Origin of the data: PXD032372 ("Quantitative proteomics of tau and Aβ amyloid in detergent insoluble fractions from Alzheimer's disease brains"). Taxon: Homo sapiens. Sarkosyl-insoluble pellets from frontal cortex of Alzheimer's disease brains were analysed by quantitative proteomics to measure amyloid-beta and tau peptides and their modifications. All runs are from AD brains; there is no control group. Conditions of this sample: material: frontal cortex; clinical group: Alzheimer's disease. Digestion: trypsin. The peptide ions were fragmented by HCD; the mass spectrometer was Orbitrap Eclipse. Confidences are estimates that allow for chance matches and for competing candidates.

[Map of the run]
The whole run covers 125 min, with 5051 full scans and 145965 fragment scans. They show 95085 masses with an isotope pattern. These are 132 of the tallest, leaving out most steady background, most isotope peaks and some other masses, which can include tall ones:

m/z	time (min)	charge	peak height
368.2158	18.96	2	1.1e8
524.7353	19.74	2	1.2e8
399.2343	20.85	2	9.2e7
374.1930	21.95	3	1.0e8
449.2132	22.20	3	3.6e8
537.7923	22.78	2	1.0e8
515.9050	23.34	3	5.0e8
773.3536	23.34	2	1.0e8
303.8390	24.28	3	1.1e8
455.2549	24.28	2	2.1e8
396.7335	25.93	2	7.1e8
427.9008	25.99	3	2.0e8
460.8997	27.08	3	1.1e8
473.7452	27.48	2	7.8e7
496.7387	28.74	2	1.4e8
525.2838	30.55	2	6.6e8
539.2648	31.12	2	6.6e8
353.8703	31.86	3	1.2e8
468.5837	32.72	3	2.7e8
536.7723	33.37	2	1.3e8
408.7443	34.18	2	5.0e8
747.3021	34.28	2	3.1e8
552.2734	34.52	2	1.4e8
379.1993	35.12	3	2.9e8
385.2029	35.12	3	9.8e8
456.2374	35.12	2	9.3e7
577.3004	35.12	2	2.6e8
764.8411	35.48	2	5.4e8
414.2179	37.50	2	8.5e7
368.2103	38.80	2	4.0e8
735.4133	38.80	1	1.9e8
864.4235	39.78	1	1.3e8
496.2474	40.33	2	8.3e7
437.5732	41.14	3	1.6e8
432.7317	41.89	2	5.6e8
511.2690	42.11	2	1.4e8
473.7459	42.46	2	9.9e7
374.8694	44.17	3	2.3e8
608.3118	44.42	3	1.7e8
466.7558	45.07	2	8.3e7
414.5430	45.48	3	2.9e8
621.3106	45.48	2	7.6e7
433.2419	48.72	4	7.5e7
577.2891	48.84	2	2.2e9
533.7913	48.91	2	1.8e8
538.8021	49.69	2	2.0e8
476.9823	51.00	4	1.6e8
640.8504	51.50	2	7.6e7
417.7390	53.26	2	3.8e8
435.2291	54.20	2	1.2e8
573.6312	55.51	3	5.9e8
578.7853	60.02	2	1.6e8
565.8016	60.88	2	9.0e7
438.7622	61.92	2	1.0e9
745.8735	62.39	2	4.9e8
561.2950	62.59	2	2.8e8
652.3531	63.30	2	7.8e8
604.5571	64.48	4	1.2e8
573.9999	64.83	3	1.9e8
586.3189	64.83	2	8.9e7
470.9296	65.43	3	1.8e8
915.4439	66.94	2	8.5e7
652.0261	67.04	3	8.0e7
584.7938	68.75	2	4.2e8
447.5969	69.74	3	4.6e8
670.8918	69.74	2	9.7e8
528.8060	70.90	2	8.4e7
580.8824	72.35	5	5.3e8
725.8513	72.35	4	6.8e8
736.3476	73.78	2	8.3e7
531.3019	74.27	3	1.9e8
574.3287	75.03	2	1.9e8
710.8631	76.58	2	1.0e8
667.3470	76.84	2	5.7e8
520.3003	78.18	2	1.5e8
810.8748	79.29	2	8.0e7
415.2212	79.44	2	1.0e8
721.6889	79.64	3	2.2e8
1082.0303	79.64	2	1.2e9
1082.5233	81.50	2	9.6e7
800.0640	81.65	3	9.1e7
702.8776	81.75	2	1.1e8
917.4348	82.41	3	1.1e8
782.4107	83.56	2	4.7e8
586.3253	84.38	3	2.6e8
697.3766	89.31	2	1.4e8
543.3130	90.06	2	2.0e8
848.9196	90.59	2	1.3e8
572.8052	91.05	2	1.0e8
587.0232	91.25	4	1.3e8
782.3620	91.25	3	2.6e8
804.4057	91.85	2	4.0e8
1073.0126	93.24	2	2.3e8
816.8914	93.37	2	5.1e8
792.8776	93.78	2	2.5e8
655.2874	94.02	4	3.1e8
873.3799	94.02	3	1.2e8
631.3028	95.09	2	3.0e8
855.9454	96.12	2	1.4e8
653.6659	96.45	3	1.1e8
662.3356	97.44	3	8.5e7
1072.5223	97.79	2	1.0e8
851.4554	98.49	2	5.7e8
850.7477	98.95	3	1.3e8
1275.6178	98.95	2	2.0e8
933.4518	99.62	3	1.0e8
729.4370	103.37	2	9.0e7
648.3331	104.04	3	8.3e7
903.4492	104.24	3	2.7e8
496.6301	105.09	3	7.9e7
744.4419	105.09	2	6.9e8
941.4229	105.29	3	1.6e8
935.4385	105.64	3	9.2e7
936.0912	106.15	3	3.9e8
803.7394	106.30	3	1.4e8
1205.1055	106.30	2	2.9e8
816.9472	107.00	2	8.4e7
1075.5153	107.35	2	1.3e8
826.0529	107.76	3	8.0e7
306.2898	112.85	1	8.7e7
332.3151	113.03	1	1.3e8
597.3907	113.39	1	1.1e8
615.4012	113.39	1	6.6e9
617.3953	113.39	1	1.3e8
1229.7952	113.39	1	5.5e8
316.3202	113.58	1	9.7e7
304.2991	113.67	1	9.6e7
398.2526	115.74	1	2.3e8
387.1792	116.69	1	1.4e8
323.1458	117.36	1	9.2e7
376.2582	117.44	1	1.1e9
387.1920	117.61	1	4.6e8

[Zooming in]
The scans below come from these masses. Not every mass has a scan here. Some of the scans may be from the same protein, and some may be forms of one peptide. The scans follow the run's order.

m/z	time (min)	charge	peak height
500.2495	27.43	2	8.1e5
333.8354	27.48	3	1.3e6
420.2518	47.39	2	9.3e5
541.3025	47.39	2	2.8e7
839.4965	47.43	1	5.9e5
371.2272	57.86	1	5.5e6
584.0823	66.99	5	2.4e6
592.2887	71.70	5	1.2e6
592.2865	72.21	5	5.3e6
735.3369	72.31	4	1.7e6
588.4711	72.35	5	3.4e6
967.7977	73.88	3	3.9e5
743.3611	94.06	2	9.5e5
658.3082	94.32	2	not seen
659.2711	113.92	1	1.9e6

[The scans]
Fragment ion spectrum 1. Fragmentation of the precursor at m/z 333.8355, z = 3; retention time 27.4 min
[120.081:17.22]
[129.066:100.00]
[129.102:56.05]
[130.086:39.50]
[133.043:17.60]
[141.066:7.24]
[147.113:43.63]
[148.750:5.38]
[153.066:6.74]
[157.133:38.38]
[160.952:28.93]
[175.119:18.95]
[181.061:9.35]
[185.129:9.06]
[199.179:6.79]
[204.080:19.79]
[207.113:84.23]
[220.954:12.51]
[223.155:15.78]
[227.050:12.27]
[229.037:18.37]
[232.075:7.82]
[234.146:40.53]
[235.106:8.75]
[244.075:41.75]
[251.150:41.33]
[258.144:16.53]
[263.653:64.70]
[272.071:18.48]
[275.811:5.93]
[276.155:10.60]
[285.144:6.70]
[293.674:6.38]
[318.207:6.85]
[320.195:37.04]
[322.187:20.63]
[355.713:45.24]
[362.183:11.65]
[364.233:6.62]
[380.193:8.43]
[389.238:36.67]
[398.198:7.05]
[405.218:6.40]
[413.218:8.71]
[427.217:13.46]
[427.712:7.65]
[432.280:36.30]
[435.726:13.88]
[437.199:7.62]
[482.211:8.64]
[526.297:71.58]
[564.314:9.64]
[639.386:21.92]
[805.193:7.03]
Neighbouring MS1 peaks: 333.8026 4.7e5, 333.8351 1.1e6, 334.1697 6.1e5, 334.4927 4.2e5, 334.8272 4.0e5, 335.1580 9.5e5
Best match: EC(cam)ALHLEK
Confidence: secure, 99%
Alternative assignments: none close
Marked peaks: y(1)-H2O = 129.10, y(1)-NH3 = 130.09, Imm-C(cam) = 133.04, y(1) = 147.11, y(2)-H2O = 258.14, y(4)(2+) = 263.65, b(2)-H2O = 272.07, y(2) = 276.16, y(5)(2+) = 320.20, internal ALH = 322.19, y(6)(2+) = 355.71, internal HLE-H2O = 362.18, internal LHL = 364.23, internal HLE = 380.19, y(3) = 389.24, y(7)-NH3(2+) = 427.22, y(7)(2+) = 435.73, y(4) = 526.30, y(5) = 639.39

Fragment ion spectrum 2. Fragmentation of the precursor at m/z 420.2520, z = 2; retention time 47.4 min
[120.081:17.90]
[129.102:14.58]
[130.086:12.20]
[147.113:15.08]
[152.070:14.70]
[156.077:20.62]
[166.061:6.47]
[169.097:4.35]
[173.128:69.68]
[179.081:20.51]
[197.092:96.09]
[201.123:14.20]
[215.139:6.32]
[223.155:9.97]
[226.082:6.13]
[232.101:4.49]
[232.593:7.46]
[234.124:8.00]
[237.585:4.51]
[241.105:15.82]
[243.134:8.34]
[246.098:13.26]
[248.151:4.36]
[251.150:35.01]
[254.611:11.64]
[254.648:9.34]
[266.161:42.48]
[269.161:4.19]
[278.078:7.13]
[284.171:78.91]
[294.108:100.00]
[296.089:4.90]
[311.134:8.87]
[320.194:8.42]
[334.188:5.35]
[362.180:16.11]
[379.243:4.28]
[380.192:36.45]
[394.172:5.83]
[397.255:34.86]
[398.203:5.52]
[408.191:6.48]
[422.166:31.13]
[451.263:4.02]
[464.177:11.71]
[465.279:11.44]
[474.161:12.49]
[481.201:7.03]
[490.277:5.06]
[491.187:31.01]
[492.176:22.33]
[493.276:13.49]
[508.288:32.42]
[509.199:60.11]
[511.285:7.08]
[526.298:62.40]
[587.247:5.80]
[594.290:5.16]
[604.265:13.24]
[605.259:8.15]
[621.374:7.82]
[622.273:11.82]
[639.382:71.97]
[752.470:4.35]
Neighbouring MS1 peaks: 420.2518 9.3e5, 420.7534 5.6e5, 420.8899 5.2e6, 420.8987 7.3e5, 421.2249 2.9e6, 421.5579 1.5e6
Best match: SLLELHK
Confidence: secure, 99%
Alternative assignments: none close
Marked peaks: y(1)-H2O = 129.10, y(1)-NH3 = 130.09, y(1) = 147.11, a(2) = 173.13, b(2) = 201.12, y(4)-H2O(2+) = 254.65, y(2)-H2O = 266.16, y(2) = 284.17, y(5)(2+) = 320.19, internal ELH-H2O = 362.18, y(3)-H2O = 379.24, internal ELH = 380.19, y(3) = 397.26, internal LELH = 493.28, y(4)-H2O = 508.29, y(4) = 526.30, y(5)-H2O = 621.37, y(5) = 639.38, y(6) = 752.47

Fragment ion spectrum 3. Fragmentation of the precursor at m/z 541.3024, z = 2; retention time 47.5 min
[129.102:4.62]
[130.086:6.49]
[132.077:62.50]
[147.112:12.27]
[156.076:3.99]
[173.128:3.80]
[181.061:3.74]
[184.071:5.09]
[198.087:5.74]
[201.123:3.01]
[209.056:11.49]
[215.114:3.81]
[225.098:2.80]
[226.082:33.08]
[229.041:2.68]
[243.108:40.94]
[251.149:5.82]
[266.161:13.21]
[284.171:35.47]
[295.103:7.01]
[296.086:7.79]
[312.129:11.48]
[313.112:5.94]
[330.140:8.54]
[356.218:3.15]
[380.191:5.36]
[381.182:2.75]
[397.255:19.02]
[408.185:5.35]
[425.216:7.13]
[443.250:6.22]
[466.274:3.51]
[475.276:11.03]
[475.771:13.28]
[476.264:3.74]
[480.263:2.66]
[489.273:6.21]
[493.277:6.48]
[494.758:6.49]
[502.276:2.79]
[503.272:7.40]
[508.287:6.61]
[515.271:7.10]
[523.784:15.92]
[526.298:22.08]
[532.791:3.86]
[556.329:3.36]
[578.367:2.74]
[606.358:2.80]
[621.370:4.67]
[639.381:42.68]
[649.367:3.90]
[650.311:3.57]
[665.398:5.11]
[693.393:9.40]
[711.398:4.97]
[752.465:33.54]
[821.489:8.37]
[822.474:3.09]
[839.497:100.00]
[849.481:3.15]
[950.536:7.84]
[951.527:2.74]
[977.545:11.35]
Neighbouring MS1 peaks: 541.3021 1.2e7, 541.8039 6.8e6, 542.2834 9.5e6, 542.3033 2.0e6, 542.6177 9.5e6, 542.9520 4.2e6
Relative to scan 2, the neutral mass is about 242.10 Da heavier. Recurring here: scan 2's y(1), y(2), y(3), y(4), y(5) and y(6).
Best match: NQSLLELHK
Confidence: secure, 99%
Alternative assignments: none close
Marked peaks: y(1)-H2O = 129.10, y(1)-NH3 = 130.09, y(1) = 147.11, internal SL-CO = 173.13, internal SL = 201.12, a(2) = 215.11, b(2)-H2O = 225.10, b(2)-NH3 = 226.08, b(2) = 243.11, internal LH = 251.15, y(2)-H2O = 266.16, y(2) = 284.17, b(3)-H2O = 312.13, b(3)-NH3 = 313.11, b(3) = 330.14, internal LLE = 356.22, internal ELH = 380.19, y(3) = 397.26, b(4)-H2O = 425.22, internal SLLE = 443.25, y(8)-H2O(2+) = 475.28, y(8)-NH3(2+) = 475.77, internal LELH = 493.28, y(4)-H2O = 508.29, y(4) = 526.30, p-NH3(2+) = 532.79, y(5)-H2O = 621.37, y(5) = 639.38, y(6) = 752.47, y(7)-H2O = 821.49, y(7)-NH3 = 822.47, y(7) = 839.50, y(8)-NH3 = 950.54

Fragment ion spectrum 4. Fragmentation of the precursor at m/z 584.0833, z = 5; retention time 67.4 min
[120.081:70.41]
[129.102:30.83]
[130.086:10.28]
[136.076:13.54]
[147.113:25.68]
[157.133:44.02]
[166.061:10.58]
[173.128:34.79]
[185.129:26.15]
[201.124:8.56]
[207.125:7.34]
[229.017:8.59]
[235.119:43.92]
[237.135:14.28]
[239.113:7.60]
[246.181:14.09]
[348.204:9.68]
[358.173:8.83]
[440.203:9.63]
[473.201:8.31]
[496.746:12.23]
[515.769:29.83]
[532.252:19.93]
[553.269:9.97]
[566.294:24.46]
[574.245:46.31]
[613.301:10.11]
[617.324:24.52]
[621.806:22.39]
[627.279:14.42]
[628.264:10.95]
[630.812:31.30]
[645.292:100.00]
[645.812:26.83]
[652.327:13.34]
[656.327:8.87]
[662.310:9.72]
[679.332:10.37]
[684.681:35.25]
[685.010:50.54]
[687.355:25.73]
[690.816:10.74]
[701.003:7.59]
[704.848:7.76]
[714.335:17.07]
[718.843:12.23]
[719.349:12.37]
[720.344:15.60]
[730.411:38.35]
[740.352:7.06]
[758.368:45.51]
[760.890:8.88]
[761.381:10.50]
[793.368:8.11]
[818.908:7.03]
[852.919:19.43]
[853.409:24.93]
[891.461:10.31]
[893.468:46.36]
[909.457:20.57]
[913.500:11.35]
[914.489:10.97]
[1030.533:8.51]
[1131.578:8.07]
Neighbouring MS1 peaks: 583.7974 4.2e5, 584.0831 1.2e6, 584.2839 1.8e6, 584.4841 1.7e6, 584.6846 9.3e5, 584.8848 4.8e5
Best match: LATDKNDP(ox)HLC(cam)DFIETHYLNEQVK
Confidence: uncertain, 55%
Alternative assignments: LATDKNDPH(ox)LC(cam)DFIETHYLNEQVK [outside chance, 10%]
These differ only in where the modification sits.
Marked peaks (first sequence): Imm-F = 120.08, y(1)-H2O = 129.10, y(1)-NH3 = 130.09, Imm-Y = 136.08, y(1) = 147.11, a(2) = 157.13, b(2) = 185.13, internal TH = 239.11, y(2) = 246.18, internal DKN = 358.17, internal DKND = 473.20, y(8)(2+) = 515.77, y(9)(2+) = 566.29, y(5) = 617.32, y(10)-H2O(2+) = 621.81, y(10)(2+) = 630.81, y(11)(2+) = 687.36, y(17)(3+) = 720.34, y(6) = 730.41, b(7)-H2O = 740.35, b(7) = 758.37, y(12)(2+) = 760.89, b(8)-H2O = 853.41, y(7) = 893.47, y(8) = 1030.53, y(9) = 1131.58

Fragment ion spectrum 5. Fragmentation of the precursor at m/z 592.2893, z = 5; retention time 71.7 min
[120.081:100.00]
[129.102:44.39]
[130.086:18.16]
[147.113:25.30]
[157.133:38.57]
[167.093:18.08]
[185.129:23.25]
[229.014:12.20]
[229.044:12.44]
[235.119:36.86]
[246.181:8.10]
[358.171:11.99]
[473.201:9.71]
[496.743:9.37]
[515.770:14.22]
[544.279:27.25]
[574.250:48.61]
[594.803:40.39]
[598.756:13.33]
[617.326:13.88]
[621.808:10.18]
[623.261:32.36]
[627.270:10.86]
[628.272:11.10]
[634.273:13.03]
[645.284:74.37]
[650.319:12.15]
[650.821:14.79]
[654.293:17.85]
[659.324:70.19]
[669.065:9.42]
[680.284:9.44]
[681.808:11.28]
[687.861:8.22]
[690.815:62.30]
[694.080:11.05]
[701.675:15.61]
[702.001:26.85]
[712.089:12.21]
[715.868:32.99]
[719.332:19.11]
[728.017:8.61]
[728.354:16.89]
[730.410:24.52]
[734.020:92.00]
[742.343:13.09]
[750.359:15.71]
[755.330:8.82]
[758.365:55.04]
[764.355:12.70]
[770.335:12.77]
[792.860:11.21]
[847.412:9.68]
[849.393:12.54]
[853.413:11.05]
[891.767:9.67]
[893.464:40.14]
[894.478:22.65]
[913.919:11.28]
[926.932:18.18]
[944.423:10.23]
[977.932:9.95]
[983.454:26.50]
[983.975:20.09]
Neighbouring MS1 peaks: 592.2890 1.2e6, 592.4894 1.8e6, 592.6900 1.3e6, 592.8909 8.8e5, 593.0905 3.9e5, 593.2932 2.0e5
Best match: LATDKNDPHLC(cam)DFIETH(cam)YLNEQVK
Confidence: favoured, 65%
Alternative assignments: LATDKNDPHLC(cam)DFIE(cam)THYLNEQVK [outside chance, 5%]
These differ only in where the modification sits.
Marked peaks (first sequence): Imm-F = 120.08, y(1)-H2O = 129.10, y(1)-NH3 = 130.09, y(1) = 147.11, a(2) = 157.13, b(2) = 185.13, internal PH = 235.12, y(2) = 246.18, internal DKN = 358.17, internal DKND = 473.20, b(9)(2+) = 496.74, y(8)(2+) = 544.28, y(9)(2+) = 594.80, y(5) = 617.33, internal PHLC(cam)D = 623.26, y(10)-H2O(2+) = 650.32, y(10)-H2O(2+) 13C = 650.82, y(10)(2+) = 659.32, b(12)-H2O(2+) = 681.81, b(12)(2+) = 690.82, y(16)(3+) = 701.68, y(11)(2+) = 715.87, y(6) = 730.41, y(17)(3+) = 734.02, b(7) = 758.37, b(13)(2+) = 764.36, internal PHLC(cam)DF = 770.34, y(14)(2+) = 926.93

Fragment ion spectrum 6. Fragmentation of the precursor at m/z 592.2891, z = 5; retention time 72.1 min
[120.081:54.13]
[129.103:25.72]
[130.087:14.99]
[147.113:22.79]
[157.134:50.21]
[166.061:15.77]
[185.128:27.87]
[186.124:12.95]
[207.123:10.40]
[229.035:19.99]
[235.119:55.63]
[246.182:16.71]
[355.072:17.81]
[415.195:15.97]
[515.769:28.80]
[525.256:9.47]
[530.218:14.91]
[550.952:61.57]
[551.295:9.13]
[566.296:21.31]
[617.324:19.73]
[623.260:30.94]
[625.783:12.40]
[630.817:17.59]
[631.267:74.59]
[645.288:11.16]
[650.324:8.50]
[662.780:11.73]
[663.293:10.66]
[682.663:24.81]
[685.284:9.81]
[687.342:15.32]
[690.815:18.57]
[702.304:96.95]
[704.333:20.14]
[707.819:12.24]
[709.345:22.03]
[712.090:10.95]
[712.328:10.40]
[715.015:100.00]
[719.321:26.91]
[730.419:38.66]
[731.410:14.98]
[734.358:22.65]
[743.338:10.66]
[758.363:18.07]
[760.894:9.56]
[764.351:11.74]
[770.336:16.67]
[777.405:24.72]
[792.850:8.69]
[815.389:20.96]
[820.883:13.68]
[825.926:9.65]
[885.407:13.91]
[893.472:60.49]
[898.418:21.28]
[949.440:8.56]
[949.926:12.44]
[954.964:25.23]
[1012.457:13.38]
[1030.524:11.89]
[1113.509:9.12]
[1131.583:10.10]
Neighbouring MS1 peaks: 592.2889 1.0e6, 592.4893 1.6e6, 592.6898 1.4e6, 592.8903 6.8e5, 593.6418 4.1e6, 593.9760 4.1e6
Best match: LATDK(cam)NDPHLC(cam)DFIETHYLNEQVK
Confidence: outside chance, 30%
Alternative assignments: LATDKNDPH(cam)LC(cam)DFIETHYLNEQVK [outside chance, 15%]; LATDKND(cam)PHLC(cam)DFIETHYLNEQVK [outside chance, 10%]; LATD(cam)KNDPHLC(cam)DFIETHYLNEQVK [outside chance, 10%]
These differ only in where the modification sits.
Marked peaks (first sequence): Imm-F = 120.08, y(1)-H2O = 129.10, y(1)-NH3 = 130.09, y(1) = 147.11, a(2) = 157.13, b(2) = 185.13, internal PH-CO = 207.12, internal PH = 235.12, y(2) = 246.18, internal DK(cam)N = 415.20, y(8)(2+) = 515.77, b(9)(2+) = 525.26, internal DK(cam)ND = 530.22, y(9)(2+) = 566.30, y(5) = 617.32, internal PHLC(cam)D = 623.26, y(10)(2+) = 630.82, y(16)(3+) = 682.66, y(17)(3+) = 715.02, b(12)(2+) = 719.32, y(6) = 730.42, b(18)(3+) = 743.34, y(12)(2+) = 760.89, b(13)(2+) = 792.85, b(7) = 815.39, y(7) = 893.47, y(14)(2+) = 898.42, y(15)(2+) = 954.96, y(8) = 1030.52, y(9) = 1131.58

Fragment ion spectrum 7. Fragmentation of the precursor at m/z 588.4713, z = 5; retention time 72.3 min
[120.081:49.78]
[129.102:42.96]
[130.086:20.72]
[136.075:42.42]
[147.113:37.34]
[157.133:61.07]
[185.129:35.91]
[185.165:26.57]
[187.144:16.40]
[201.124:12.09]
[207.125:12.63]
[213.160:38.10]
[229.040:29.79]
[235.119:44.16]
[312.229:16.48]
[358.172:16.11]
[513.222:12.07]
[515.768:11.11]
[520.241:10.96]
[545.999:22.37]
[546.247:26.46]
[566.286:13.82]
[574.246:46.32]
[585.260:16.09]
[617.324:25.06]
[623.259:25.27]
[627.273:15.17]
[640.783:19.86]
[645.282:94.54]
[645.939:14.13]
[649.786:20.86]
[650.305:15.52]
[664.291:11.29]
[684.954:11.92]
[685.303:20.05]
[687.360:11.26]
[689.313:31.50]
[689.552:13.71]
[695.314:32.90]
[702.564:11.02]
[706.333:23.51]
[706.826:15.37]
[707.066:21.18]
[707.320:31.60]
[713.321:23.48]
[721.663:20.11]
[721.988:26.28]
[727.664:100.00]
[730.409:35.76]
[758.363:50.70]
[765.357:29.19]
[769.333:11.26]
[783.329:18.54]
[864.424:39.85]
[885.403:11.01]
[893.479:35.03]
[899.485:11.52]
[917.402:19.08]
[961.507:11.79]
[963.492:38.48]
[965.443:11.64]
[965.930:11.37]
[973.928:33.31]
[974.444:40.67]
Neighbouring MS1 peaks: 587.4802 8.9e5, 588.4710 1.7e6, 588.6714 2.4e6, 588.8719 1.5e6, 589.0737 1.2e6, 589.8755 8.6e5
Best match: LATDKNDPHLC(cam)DFIETHYLNEQVK + a calcium ion in place of two protons (+37.947 Da) (site open)
Confidence: probable, 90%
Alternative assignments: none close
Marked peaks: Imm-F = 120.08, y(1)-H2O = 129.10, y(1)-NH3 = 130.09, Imm-Y = 136.08, y(1) = 147.11, a(2) = 157.13, b(2) = 185.13, internal DKN = 358.17, y(8)(2+) = 515.77, y(12)(3+) = 520.24, y(9)(2+) = 566.29, y(5) = 617.32, internal PHLC(cam)D = 623.26, y(10)-H2O(2+) = 640.78, y(10)(2+) = 649.79, y(16)(3+) = 695.31, y(11)(2+) = 706.33, y(17)(3+) = 727.66, y(6) = 730.41, b(7) = 758.36, y(7) = 893.48, y(14)(2+) = 917.40, y(15)(2+) = 973.93

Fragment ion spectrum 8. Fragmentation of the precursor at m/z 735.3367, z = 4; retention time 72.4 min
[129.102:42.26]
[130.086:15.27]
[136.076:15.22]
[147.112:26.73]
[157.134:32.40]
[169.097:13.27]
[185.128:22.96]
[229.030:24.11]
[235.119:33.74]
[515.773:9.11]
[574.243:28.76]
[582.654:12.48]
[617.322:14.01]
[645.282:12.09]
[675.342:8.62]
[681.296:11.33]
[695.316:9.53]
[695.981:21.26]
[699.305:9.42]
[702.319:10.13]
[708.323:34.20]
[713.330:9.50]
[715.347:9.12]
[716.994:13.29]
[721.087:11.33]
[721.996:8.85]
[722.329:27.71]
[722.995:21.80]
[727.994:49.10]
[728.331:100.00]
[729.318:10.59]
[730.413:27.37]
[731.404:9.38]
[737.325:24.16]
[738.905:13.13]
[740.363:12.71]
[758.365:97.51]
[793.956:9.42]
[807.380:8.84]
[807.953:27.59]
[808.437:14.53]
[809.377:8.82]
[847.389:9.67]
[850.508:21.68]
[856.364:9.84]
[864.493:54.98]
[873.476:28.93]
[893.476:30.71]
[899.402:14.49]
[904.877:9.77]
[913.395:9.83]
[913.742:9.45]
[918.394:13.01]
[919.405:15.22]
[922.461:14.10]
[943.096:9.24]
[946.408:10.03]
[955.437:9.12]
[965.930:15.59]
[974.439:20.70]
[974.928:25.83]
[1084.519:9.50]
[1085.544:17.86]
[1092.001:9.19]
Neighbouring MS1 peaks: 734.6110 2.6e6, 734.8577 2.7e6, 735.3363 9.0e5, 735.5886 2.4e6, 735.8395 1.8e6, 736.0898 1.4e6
Best match: LATDKNDPHLC(cam)DFIETHYLNEQVK with a calcium ion in place of two protons (+37.947 Da); the site is not settled
Confidence: uncertain, 40%
Alternative assignments: none close
Marked peaks: y(1)-H2O = 129.10, y(1)-NH3 = 130.09, Imm-Y = 136.08, y(1) = 147.11, a(2) = 157.13, b(2) = 185.13, y(8)(2+) = 515.77, y(5) = 617.32, y(16)(3+) = 695.32, y(6) = 730.41, b(7)-H2O = 740.36, b(7) = 758.37, y(7) = 893.48, b(16)-NH3(2+) = 946.41

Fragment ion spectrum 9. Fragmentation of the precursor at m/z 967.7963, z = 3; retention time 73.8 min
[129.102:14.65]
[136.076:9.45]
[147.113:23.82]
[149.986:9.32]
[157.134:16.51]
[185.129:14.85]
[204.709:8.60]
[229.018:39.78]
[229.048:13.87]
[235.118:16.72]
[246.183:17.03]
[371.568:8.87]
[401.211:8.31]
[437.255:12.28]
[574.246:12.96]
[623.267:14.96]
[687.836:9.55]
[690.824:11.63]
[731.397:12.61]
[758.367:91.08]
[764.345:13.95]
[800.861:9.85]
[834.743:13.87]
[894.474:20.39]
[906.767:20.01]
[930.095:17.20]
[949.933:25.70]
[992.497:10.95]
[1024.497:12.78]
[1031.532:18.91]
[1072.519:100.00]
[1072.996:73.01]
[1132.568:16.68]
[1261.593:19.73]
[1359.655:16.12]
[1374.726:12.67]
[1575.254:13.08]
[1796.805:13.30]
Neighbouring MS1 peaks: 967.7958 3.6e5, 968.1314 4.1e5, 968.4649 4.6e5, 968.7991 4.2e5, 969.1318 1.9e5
Compared with scan 7, this peptide measures about 36.95 Da lighter. The peaks in common include that scan's b(2), b(7) and y(1).
Best match: LATDKNDPHLC(cam)DFIETHYLN(deam)EQVK
Confidence: uncertain, 60%
Alternative assignments: LATDKNDPHLC(cam)DFIETHYLNEQ(deam)VK [outside chance, 35%]
These differ only in where the modification sits.
Marked peaks (first sequence): y(1)-H2O = 129.10, Imm-Y = 136.08, y(1) = 147.11, a(2) = 157.13, b(2) = 185.13, internal PH = 235.12, y(2) = 246.18, internal PHLC(cam)D = 623.27, y(11)(2+) = 687.84, b(12)(2+) = 690.82, y(6) = 731.40, b(7) = 758.37, b(13)(2+) = 764.35, y(7) = 894.47, b(9) = 992.50, y(8) = 1031.53, y(17)(2+) = 1072.52, y(9) = 1132.57, y(10) = 1261.59, y(14) = 1796.81

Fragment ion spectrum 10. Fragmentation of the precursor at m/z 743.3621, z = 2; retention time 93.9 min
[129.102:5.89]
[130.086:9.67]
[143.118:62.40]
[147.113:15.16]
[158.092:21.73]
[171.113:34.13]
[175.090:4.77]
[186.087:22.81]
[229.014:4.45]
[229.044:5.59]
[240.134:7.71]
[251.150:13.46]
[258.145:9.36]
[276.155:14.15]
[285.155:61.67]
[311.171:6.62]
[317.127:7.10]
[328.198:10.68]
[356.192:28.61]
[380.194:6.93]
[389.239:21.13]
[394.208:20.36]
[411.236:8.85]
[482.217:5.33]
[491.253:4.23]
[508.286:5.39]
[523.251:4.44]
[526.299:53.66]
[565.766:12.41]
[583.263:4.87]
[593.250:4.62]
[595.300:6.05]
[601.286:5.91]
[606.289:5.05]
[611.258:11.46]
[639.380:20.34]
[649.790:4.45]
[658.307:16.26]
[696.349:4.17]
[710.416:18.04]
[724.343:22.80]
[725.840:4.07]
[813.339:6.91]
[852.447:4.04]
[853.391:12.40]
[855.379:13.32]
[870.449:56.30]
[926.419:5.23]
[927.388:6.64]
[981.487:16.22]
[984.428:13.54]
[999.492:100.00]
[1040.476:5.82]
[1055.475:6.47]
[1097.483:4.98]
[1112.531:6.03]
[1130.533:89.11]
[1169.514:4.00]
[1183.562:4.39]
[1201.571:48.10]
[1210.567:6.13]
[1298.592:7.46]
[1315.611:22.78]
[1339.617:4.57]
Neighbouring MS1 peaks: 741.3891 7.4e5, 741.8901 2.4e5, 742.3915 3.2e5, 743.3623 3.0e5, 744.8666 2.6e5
Against scan 1, this peptide measures about 486.22 Da heavier. Recurring here: that scan's y(1), y(2), y(3), y(4) and y(5).
Best match: GLNAMEC(cam)ALHLEK
Confidence: secure, 99%
Alternative assignments: none close
Marked peaks: y(1)-H2O = 129.10, y(1)-NH3 = 130.09, a(2) = 143.12, y(1) = 147.11, internal NA-CO = 158.09, b(2) = 171.11, internal NA = 186.09, internal LH = 251.15, y(2)-H2O = 258.15, y(2) = 276.16, b(3) = 285.16, internal NAM = 317.13, a(4) = 328.20, b(4) = 356.19, internal HLE = 380.19, y(3) = 389.24, internal C(cam)ALH = 482.22, y(4)-H2O = 508.29, y(4) = 526.30, y(9)(2+) = 565.77, y(10)(2+) = 601.29, y(5) = 639.38, y(11)-NH3(2+) = 649.79, y(11)(2+) = 658.31, y(6) = 710.42, y(7)-H2O = 852.45, y(7) = 870.45, y(8)-H2O = 981.49, y(8) = 999.49, b(10) = 1097.48, y(9)-H2O = 1112.53, y(9) = 1130.53, y(10)-H2O = 1183.56, y(10) = 1201.57, b(11) = 1210.57, y(11)-NH3 = 1298.59, y(11) = 1315.61, b(12) = 1339.62

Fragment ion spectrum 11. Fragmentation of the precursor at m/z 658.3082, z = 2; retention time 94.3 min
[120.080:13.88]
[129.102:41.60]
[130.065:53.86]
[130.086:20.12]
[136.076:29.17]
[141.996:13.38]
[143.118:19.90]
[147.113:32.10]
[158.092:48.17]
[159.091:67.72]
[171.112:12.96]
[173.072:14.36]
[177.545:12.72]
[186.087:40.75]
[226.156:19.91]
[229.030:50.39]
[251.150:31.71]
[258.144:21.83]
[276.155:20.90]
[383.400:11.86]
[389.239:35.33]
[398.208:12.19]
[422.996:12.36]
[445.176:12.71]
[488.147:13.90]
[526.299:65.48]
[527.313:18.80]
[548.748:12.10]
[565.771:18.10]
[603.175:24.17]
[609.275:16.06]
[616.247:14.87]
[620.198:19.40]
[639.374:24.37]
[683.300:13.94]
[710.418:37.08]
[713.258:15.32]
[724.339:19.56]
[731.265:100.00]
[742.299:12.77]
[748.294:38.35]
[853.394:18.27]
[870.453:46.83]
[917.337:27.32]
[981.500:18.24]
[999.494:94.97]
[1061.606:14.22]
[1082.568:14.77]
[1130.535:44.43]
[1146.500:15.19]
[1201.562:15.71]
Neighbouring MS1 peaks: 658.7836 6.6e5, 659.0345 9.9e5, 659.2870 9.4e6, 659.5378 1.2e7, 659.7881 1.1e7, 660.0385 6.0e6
Relative to scan 10, the neutral mass is about 170.11 Da lighter. The peaks in common include scan 10's y(4), y(5), y(6), y(7), y(8), y(9), y(9)(2+) and y(10). Moved by the same mass: that scan's b(4) to 186.09 (b(2) here).
Best match: NAMEC(cam)ALHLEK
Confidence: secure, 99%
Alternative assignments: none close
Marked peaks: y(1)-H2O = 129.10, y(1)-NH3 = 130.09, y(1) = 147.11, a(2) = 158.09, b(2) = 186.09, internal LH = 251.15, y(2)-H2O = 258.14, y(2) = 276.16, y(3) = 389.24, y(4) = 526.30, y(9)(2+) = 565.77, y(5) = 639.37, y(6) = 710.42, y(7) = 870.45, y(8) = 999.49, y(9) = 1130.54, y(10) = 1201.56

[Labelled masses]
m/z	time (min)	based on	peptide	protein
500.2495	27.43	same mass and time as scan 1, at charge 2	EC(cam)ALHLEK	FTH1
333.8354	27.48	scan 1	EC(cam)ALHLEK	FTH1
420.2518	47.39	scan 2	SLLELHK	FTH1 (or a close relative)
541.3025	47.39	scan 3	NQSLLELHK	FTH1
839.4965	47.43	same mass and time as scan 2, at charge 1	SLLELHK	FTH1 (or a close relative)
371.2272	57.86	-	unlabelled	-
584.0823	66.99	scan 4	LATDKNDP(ox)HLC(cam)DFIETHYLNEQVK (uncertain)	FTH1, if the peptide is right
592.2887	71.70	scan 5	LATDKNDPHLC(cam)DFIETH(cam)YLNEQVK (uncertain)	FTH1, if the peptide is right
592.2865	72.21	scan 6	LATDK(cam)NDPHLC(cam)DFIETHYLNEQVK (only a guess)	FTH1, if the peptide is right
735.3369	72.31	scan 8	LATDKNDPHLC(cam)DFIETHYLNEQVK with a calcium ion in place of two protons (+37.947 Da); the site is not settled (only a guess)	FTH1, if the peptide is right
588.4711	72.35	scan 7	LATDKNDPHLC(cam)DFIETHYLNEQVK + a calcium ion in place of two protons (+37.947 Da) (site open)	FTH1
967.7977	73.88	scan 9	LATDKNDPHLC(cam)DFIETHYLN(deam)EQVK (site uncertain)	FTH1
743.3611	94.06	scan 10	GLNAMEC(cam)ALHLEK	FTH1
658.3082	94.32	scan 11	NAMEC(cam)ALHLEK	FTH1
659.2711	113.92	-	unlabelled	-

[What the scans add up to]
- Scans 1, 2, 3, 7, 9, 10 and 11: 6 peptides of Ferritin heavy chain (FTH1, P02794). These scans cover residues 97-109 and 112-144 of its 183 residues. 1 of the peptides could also come from a close relative. Scans 4, 5, 6 and 8 may belong here too.